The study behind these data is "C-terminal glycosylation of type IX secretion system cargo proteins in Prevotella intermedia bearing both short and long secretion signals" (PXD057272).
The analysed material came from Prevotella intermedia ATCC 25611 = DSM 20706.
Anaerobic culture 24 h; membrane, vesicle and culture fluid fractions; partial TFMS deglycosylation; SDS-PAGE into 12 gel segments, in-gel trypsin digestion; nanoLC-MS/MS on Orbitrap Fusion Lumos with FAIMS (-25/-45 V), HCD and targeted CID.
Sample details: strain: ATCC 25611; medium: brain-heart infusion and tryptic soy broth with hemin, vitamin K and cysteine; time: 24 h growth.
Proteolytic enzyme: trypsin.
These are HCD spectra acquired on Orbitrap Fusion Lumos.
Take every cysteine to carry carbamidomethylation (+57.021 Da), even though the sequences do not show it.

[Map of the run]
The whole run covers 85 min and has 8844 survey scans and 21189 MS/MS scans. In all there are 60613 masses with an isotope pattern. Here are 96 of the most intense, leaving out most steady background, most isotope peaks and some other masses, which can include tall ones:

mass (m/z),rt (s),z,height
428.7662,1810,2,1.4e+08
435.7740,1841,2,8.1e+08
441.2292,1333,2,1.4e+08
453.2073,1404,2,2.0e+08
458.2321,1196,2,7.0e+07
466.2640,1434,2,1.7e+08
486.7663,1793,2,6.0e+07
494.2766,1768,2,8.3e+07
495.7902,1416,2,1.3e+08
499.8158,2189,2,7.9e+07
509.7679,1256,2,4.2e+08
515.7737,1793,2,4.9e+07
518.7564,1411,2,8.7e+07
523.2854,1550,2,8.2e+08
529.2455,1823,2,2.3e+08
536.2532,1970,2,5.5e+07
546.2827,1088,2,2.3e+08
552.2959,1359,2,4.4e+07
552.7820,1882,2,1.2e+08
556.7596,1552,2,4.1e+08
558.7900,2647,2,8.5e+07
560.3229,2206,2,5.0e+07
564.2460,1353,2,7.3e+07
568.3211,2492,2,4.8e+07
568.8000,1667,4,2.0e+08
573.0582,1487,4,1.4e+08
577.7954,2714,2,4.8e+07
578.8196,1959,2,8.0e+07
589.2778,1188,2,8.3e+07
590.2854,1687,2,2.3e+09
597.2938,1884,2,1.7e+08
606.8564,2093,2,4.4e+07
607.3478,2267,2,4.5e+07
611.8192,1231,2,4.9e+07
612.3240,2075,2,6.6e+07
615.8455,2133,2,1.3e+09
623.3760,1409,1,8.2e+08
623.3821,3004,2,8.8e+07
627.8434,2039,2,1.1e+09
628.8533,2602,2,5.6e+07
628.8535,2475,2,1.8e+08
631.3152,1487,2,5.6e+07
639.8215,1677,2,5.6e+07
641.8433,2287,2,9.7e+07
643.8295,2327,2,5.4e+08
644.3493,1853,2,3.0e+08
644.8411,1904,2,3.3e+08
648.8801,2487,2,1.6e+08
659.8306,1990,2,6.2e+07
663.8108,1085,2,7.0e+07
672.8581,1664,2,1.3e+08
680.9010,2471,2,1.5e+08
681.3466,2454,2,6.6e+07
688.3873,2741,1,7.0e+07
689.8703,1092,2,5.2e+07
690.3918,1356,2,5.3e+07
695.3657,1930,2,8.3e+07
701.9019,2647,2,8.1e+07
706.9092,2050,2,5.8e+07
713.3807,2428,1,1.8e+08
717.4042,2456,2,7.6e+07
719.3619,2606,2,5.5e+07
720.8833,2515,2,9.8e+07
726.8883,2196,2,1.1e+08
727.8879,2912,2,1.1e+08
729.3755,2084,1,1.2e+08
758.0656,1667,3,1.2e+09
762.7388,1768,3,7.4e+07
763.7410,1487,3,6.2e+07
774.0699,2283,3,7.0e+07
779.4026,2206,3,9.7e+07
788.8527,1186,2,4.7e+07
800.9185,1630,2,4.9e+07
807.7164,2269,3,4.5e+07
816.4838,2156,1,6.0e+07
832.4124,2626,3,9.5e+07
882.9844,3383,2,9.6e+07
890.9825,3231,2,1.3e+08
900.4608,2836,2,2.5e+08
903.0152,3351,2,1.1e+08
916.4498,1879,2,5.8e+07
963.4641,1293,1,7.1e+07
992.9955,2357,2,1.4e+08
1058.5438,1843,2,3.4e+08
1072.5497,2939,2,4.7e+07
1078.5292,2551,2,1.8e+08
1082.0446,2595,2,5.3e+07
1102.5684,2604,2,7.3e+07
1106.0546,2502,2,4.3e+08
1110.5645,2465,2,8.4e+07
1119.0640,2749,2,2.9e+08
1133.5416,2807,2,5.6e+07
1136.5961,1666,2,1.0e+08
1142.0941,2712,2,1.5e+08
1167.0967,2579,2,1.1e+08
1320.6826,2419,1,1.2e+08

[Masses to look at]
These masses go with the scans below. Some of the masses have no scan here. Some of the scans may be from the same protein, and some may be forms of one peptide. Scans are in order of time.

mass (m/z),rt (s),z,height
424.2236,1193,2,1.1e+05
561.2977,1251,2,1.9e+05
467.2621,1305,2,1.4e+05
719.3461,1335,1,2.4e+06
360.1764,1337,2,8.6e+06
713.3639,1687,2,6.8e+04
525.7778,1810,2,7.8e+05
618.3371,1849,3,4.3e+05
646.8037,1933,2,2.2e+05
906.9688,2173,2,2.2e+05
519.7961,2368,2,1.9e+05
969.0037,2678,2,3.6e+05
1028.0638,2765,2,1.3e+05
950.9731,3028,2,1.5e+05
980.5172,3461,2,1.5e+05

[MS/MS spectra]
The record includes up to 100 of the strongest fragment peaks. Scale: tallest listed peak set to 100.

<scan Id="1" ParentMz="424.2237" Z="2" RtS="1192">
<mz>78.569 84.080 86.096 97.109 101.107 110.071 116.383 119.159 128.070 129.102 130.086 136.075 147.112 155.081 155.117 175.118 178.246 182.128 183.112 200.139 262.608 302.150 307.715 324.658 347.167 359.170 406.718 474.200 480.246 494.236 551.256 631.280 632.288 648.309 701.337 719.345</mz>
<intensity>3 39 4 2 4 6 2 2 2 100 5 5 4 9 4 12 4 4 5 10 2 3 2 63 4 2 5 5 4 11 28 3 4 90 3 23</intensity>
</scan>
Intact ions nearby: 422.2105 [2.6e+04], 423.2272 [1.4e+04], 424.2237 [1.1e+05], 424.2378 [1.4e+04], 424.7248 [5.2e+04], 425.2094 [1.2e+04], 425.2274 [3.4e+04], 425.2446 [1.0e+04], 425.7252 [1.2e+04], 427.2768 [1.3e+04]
Candidates, best first:
#1 KAPGFGDR | 0.99
From: Chaperonin GroEL (groL, A0A246EU22)
Identified fragments:
175.118 → y1
347.167 → y3
494.236 → y4
551.256 → y5
648.309 → y6
324.658 → y6++
719.345 → y7
200.139 → b2
631.280 → y6-NH3
701.337 → y7-H2O
182.128 → b2-H2O
183.112 → b2-NH3
101.107 → a1
155.081 → int PG
302.150 → int PGF
359.170 → int PGFG
474.200 → int PGFGD
84.080 → immonium K-NH3

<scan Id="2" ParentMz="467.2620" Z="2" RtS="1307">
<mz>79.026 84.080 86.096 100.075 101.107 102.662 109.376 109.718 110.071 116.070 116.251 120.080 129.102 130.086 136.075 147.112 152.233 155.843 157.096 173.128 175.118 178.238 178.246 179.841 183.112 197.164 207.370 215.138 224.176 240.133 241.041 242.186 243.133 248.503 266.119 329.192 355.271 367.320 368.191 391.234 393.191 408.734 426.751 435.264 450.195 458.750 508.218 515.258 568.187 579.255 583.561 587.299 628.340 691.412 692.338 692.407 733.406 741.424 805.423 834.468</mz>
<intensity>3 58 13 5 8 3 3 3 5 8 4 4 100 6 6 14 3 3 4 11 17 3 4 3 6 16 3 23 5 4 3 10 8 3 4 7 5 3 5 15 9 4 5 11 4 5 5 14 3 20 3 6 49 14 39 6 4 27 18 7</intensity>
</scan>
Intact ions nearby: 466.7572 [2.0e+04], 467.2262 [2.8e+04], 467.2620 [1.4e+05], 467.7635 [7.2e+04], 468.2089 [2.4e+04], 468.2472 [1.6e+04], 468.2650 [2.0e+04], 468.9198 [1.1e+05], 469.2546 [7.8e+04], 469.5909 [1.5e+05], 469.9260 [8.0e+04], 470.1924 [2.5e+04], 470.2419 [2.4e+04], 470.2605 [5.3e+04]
Candidates, best first:
#1 KLLADAM(+15.99)R | 0.99
From: Chaperonin GroEL (groL, A0A246EU22)
Identified fragments:
175.118 → y1
393.191 → y3
508.218 → y4
579.255 → y5
692.338 → y6
805.423 → y7
242.186 → b2
355.271 → b3
329.192 → y3-CH4SO
515.258 → y5-CH4SO
628.340 → y6-CH4SO
741.424 → y7-CH4SO
224.176 → b2-H2O
101.107 → a1
435.264 → prec-CH4SO++
458.750 → prec-NH3++
84.080 → immonium K-NH3
86.096 → immonium L/I

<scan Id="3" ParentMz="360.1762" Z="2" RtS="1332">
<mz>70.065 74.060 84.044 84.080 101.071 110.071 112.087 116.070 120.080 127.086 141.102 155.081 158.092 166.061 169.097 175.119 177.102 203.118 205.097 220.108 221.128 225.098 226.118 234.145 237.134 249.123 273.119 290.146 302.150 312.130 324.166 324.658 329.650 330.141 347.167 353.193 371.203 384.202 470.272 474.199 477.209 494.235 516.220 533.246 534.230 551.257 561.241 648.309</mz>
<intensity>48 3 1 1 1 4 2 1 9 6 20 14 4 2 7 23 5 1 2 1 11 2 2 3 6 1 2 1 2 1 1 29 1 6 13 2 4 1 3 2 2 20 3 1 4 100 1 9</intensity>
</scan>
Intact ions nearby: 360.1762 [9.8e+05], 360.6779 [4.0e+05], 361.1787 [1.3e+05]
Compared with scan 1, this peptide measures about 128.10 Da lighter. Recurring here: that scan's y1, y3, y4, y5, y6 and y6++.
Candidates, best first:
#1 APGFGDR | 0.99
From: Chaperonin GroEL (groL, A0A246EU22)
Identified fragments:
175.119 → y1
290.146 → y2
347.167 → y3
494.235 → y4
551.257 → y5
648.309 → y6
324.658 → y6++
169.097 → b2
226.118 → b3
158.092 → y1-NH3
273.119 → y2-NH3
330.141 → y3-NH3
477.209 → y4-NH3
533.246 → y5-H2O
534.230 → y5-NH3
141.102 → a2
127.086 → int PG-CO
155.081 → int PG
177.102 → int GF-CO
205.097 → int GF
302.150 → int PGF
474.199 → int PGFGD
70.065 → immonium P
112.087 → immonium R-NH3
120.080 → immonium F

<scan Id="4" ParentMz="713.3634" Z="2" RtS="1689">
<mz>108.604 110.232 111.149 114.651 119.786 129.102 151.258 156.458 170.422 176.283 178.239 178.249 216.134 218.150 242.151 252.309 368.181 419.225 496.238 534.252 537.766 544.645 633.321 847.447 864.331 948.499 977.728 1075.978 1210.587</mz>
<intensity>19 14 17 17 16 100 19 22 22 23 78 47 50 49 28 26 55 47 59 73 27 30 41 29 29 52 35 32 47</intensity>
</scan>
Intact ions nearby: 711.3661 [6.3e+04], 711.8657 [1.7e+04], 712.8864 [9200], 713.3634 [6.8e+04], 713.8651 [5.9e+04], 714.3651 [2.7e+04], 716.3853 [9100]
Candidates, best first:
#1 SKDFTTIVDGAGSK | 0.45
#2 SKDFTTLVDGAGSK | 0.45
From: Chaperonin GroEL (groL, A0A246EU22)
Identified fragments, taking the likeliest candidate:
419.225 → y5
534.252 → y6
633.321 → y7
847.447 → y9
948.499 → y10
1210.587 → y12
216.134 → b2
129.102 → y1-H2O

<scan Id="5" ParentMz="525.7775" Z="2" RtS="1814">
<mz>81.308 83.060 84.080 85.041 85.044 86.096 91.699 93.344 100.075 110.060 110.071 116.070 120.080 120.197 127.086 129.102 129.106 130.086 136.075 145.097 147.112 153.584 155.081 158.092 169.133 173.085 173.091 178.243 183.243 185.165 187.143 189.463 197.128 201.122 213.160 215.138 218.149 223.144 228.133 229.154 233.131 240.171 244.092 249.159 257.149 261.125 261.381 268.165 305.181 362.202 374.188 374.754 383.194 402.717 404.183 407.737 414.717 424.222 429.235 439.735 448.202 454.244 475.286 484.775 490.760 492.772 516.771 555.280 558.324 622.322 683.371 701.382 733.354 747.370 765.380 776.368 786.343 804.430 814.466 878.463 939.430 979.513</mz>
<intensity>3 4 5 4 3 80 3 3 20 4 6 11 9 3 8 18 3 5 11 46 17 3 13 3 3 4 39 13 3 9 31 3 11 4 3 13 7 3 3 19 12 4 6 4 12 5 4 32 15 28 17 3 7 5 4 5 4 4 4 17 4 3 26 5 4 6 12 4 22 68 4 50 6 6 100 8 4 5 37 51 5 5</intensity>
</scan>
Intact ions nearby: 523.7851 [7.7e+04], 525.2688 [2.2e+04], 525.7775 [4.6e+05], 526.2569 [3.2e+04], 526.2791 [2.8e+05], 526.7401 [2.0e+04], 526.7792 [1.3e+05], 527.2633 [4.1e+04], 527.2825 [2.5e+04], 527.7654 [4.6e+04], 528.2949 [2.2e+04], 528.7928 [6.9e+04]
Candidates, best first:
#1 ATLE(+14.02)M(+15.99)LGSAK | 0.90
From: Chaperonin GroEL (groL, A0A246EU22)
Identified fragments:
147.112 → y1
218.149 → y2
305.181 → y3
362.202 → y4
475.286 → y5
622.322 → y6
765.380 → y7
383.194 → y7++
878.463 → y8
439.735 → y8++
979.513 → y9
173.091 → b2
429.235 → b4
129.102 → y1-H2O
130.086 → y1-NH3
201.122 → y2-NH3
558.324 → y6-CH4SO
701.382 → y7-CH4SO
747.370 → y7-H2O
374.188 → y7-H2O++
814.466 → y8-CH4SO
407.737 → y8-CH4SO++
155.081 → b2-H2O
268.165 → b3-H2O
145.097 → a2
516.771 → prec-H2O++
187.143 → int TL-CO
197.128 → int TL-H2O
215.138 → int TL
229.154 → int LE(+14.02)-CO
233.131 → int M(+15.99)L-CO
257.149 → int LE(+14.02)
261.125 → int M(+15.99)L
404.183 → int LE(+14.02)M(+15.99)
84.080 → immonium K-NH3
86.096 → immonium L/I

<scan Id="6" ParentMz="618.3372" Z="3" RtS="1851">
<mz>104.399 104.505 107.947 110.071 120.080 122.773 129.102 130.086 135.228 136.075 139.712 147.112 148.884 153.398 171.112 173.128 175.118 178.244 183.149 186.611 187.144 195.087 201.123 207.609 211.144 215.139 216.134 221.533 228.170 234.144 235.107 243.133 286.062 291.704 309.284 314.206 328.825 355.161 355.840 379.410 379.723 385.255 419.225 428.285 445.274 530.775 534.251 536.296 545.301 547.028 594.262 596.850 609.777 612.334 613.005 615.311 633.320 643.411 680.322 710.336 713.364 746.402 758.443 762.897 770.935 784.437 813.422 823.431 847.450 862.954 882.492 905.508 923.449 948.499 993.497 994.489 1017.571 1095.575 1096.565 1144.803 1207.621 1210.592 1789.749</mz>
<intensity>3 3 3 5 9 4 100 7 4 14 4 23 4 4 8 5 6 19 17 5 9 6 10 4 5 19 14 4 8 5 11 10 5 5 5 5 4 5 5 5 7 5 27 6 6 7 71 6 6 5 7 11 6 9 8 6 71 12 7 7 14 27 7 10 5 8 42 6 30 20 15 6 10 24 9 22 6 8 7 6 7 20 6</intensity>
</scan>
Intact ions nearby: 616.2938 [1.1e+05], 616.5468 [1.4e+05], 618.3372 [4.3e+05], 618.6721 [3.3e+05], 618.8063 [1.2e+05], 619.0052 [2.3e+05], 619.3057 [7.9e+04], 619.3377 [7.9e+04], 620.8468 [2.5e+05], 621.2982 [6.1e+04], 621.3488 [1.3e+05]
Candidates, best first:
#1 KVTVSKDFTTIVDGAGSK | 0.50
#2 KVTVSKDFTTLVDGAGSK | 0.50
From: Chaperonin GroEL (groL, A0A246EU22)
Identified fragments, taking the likeliest candidate:
147.112 → y1
234.144 → y2
419.225 → y5
534.251 → y6
633.320 → y7
746.402 → y8
847.450 → y9
948.499 → y10
1095.575 → y11
1210.592 → y12
713.364 → y14++
762.897 → y15++
813.422 → y16++
862.954 → y17++
228.170 → b2
428.285 → b4
643.411 → b6
758.443 → b7
379.723 → b7++
905.508 → b8
129.102 → y1-H2O
130.086 → y1-NH3
216.134 → y2-H2O
615.311 → y7-H2O
211.144 → b2-NH3
545.301 → b10-H2O++
612.334 → prec-H2O+++
173.128 → int VT-CO
187.144 → int TI-CO
201.123 → int VT
215.139 → int TI
314.206 → int TIV
120.080 → immonium F

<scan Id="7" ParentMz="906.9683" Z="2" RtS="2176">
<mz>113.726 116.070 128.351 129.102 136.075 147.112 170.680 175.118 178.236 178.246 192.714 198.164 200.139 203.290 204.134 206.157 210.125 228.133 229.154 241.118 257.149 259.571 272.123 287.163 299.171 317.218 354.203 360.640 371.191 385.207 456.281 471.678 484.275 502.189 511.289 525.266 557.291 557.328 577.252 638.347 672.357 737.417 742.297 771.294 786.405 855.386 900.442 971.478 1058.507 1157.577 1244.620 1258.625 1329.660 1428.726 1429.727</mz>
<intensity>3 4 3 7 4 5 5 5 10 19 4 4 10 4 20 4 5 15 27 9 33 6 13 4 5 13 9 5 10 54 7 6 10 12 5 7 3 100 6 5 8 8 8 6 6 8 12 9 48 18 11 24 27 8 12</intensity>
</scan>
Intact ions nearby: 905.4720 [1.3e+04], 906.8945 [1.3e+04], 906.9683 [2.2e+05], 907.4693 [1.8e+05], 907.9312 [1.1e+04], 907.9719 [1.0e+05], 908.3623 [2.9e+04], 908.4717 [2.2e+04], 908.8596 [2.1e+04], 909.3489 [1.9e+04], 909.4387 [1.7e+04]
Candidates, best first:
#1 IE(+14.02)QVATVSANNDPE(+14.02)IGK | 0.90
From: Chaperonin GroEL (groL, A0A246EU22)
Identified fragments:
147.112 → y1
204.134 → y2
317.218 → y3
557.328 → y5
672.357 → y6
786.405 → y7
900.442 → y8
971.478 → y9
1058.507 → y10
1157.577 → y11
1258.625 → y12
1329.660 → y13
1428.726 → y14
257.149 → b2
385.207 → b3
484.275 → b4
129.102 → y1-H2O
638.347 → b6-H2O
737.417 → b7-H2O
229.154 → a2
456.281 → a4
200.139 → int QV-CO
228.133 → int QV
241.118 → int PE(+14.02)
272.123 → int E(+14.02)Q
299.171 → int QVA
354.203 → int PE(+14.02)I
371.191 → int E(+14.02)QV
1429.727 → y14 M+1

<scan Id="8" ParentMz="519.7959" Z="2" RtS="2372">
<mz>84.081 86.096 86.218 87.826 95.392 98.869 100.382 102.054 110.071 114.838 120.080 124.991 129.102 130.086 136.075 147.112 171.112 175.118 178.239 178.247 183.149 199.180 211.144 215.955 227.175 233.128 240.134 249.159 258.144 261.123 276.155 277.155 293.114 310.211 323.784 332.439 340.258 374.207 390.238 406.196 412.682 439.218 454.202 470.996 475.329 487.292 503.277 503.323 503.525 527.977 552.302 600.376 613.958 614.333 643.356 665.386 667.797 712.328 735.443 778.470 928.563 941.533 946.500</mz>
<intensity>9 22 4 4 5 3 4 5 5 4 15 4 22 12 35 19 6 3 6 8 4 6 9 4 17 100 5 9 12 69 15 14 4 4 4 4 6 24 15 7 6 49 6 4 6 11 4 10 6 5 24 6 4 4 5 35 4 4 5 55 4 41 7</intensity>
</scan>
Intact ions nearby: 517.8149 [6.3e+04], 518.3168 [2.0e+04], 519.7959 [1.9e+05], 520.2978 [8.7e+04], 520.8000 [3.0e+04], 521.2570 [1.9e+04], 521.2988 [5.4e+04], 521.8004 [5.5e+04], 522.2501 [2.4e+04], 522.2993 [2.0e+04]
Candidates, best first:
#1 PYILIYEK | 0.99
From: Chaperonin GroEL (groL, A0A246EU22)
Identified fragments:
147.112 → y1
276.155 → y2
439.218 → y3
552.302 → y4
665.386 → y5
778.470 → y6
941.533 → y7
261.123 → b2
374.207 → b3
487.292 → b4
600.376 → b5
129.102 → y1-H2O
130.086 → y1-NH3
258.144 → y2-H2O
233.128 → a2
199.180 → int IL-CO
227.175 → int IL
249.159 → int YI-CO
277.155 → int YI
293.114 → int YE
340.258 → int ILI
390.238 → int YIL
406.196 → int IYE
503.323 → int YILI
84.081 → immonium K-NH3
86.096 → immonium L/I
102.054 → immonium E
136.075 → immonium Y

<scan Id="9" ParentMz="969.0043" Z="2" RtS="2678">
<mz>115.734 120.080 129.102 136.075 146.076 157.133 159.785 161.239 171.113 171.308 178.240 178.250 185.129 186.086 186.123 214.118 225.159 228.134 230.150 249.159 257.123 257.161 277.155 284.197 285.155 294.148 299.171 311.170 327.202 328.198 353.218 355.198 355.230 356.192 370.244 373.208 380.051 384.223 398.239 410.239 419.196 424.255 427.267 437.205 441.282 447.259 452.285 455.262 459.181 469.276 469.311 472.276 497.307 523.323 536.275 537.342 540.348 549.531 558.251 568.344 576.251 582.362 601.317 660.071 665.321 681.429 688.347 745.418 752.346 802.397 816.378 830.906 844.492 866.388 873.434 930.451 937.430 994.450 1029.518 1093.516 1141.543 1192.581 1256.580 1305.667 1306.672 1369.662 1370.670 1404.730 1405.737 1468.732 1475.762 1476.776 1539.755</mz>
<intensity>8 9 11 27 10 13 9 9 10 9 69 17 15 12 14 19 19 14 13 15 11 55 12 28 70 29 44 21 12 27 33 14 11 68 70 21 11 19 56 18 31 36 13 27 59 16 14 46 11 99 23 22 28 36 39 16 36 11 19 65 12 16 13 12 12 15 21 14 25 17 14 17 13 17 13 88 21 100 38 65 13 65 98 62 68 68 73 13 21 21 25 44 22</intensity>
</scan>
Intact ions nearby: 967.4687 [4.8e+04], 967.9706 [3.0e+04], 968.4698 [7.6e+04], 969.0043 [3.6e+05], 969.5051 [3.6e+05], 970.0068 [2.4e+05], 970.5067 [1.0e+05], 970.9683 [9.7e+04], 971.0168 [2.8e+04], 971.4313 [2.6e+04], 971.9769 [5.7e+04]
Candidates, best first:
#1 LAGGVAVLYVGANSEVE(+14.02)M(+15.99)K | 0.90
From: Chaperonin GroEL (groL, A0A246EU22)
Identified fragments:
294.148 → y2
437.205 → y3
536.275 → y4
665.321 → y5
752.346 → y6
866.388 → y7
937.430 → y8
994.450 → y9
1093.516 → y10
1256.580 → y11
1369.662 → y12
1468.732 → y13
185.129 → b2
299.171 → b4
398.239 → b5
469.276 → b6
568.344 → b7
681.429 → b8
844.492 → b9
129.102 → y1-H2O
230.150 → y2-CH4SO
373.208 → y3-CH4SO
419.196 → y3-H2O
472.276 → y4-CH4SO
601.317 → y5-CH4SO
688.347 → y6-CH4SO
802.397 → y7-CH4SO
873.434 → y8-CH4SO
930.451 → y9-CH4SO
1029.518 → y10-CH4SO
1192.581 → y11-CH4SO
1305.667 → y12-CH4SO
1404.730 → y13-CH4SO
1475.762 → y14-CH4SO
157.133 → a2
370.244 → a5
441.282 → a6
540.348 → a7
186.086 → int AGG
214.118 → int GGV
228.134 → int GVA
284.197 → int AVL
285.155 → int AGGV
327.202 → int GVAV
447.259 → int AVLY
136.075 → immonium Y
1306.672 → y12-CH4SO M+1
1370.670 → y12 M+1
1405.737 → y13-CH4SO M+1
1476.776 → y14-CH4SO M+1

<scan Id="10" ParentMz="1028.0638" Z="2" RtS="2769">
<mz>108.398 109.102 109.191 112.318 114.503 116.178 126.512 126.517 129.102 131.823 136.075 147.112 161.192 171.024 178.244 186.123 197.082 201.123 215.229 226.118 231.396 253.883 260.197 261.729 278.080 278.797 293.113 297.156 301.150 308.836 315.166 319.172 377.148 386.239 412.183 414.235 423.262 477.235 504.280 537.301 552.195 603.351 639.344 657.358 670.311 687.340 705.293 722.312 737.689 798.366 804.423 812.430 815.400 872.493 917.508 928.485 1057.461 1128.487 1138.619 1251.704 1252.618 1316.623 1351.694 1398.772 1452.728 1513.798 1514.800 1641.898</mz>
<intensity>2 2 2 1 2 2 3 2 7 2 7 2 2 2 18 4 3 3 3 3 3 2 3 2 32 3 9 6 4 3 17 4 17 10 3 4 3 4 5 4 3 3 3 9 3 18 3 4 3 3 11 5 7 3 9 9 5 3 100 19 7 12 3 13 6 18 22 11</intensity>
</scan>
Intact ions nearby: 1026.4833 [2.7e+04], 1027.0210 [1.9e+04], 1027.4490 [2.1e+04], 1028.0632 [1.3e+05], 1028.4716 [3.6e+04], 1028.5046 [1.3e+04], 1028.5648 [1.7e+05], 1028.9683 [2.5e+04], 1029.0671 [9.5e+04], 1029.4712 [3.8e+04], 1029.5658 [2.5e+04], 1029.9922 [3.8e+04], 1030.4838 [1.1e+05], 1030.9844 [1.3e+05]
Candidates, best first:
#1 ISNVKDFLPILQPAAESGR | 0.99
From: Chaperonin GroEL (groL, A0A246EU22)
Identified fragments:
319.172 → y3
687.340 → y7
815.400 → y8
928.485 → y9
1138.619 → y11
1251.704 → y12
1398.772 → y13
1513.798 → y14
1641.898 → y15
201.123 → b2
315.166 → b3
414.235 → b4
657.358 → b6
804.423 → b7
917.508 → b8
670.311 → y7-NH3
798.366 → y8-NH3
297.156 → b3-H2O
639.344 → b6-H2O
386.239 → a4
226.118 → int QP
301.150 → int SNV
504.280 → int KDFL
1514.800 → y14 M+1

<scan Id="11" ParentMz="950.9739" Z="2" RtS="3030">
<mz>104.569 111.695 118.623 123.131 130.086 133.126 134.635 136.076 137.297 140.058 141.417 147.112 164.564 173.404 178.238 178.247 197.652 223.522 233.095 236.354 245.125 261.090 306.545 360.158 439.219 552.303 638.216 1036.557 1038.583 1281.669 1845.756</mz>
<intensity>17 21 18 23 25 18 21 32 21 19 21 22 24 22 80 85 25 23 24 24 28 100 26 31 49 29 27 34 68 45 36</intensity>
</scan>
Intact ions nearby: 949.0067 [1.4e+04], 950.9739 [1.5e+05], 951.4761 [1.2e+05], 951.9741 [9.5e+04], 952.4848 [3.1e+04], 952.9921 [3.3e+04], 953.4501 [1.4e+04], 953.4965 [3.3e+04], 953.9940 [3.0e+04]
Against scan 8, this peptide measures about 862.36 Da heavier. Shared peaks include that scan's y1, y3 and y4.
Candidates, best first:
#1 MEVLM(+15.99)ENPYILIYEK | 0.99
From: Chaperonin GroEL (groL, A0A246EU22)
Identified fragments:
147.112 → y1
439.219 → y3
552.303 → y4
1038.583 → y8
1281.669 → y10
261.090 → b2
360.158 → b3
130.086 → y1-NH3
233.095 → a2
136.076 → immonium Y

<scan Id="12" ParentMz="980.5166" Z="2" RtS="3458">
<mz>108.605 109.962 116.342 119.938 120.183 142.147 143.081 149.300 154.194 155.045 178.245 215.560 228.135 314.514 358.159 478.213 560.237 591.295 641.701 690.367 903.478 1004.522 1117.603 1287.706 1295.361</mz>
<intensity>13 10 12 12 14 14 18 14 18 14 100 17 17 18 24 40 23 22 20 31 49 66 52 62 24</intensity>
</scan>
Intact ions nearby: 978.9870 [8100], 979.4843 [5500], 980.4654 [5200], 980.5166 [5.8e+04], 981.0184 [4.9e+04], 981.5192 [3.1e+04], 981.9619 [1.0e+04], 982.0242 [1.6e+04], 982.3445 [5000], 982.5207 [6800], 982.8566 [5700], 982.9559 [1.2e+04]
Candidates, best first:
#1 AMLEDIAVLTGGVVISEDK | 0.90
From: Chaperonin GroEL (groL, A0A246EU22)
Identified fragments:
478.213 → y4
591.295 → y5
690.367 → y6
903.478 → y9
1004.522 → y10
1117.603 → y11
1287.706 → y13
560.237 → b5
358.159 → int LED

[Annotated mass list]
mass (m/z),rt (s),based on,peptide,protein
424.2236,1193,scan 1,KAPGFGDR,groL
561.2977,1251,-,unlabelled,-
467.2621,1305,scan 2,KLLADAM(+15.99)R,groL
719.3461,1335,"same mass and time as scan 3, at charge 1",APGFGDR,groL
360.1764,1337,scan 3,APGFGDR,groL
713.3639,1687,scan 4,SKDFTTIVDGAGSK (I or L uncertain),groL
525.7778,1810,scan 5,ATLE(+14.02)M(+15.99)LGSAK,groL
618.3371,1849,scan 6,KVTVSKDFTTIVDGAGSK (I or L uncertain),groL
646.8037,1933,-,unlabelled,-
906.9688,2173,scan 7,IE(+14.02)QVATVSANNDPE(+14.02)IGK,groL
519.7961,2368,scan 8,PYILIYEK,groL
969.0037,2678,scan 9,LAGGVAVLYVGANSEVE(+14.02)M(+15.99)K,groL
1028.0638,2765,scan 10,ISNVKDFLPILQPAAESGR,groL
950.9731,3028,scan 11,MEVLM(+15.99)ENPYILIYEK,groL
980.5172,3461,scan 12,AMLEDIAVLTGGVVISEDK,groL

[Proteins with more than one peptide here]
- Scans 1, 2, 3, 4, 5, 6, 7, 8, 9, 10, 11 and 12: 12 peptides of Chaperonin GroEL (groL, A0A246EU22). These scans cover residues 144-167, 211-225, 227-245, 277-284, 287-305, 312-339 and 372-390 of its 541 residues.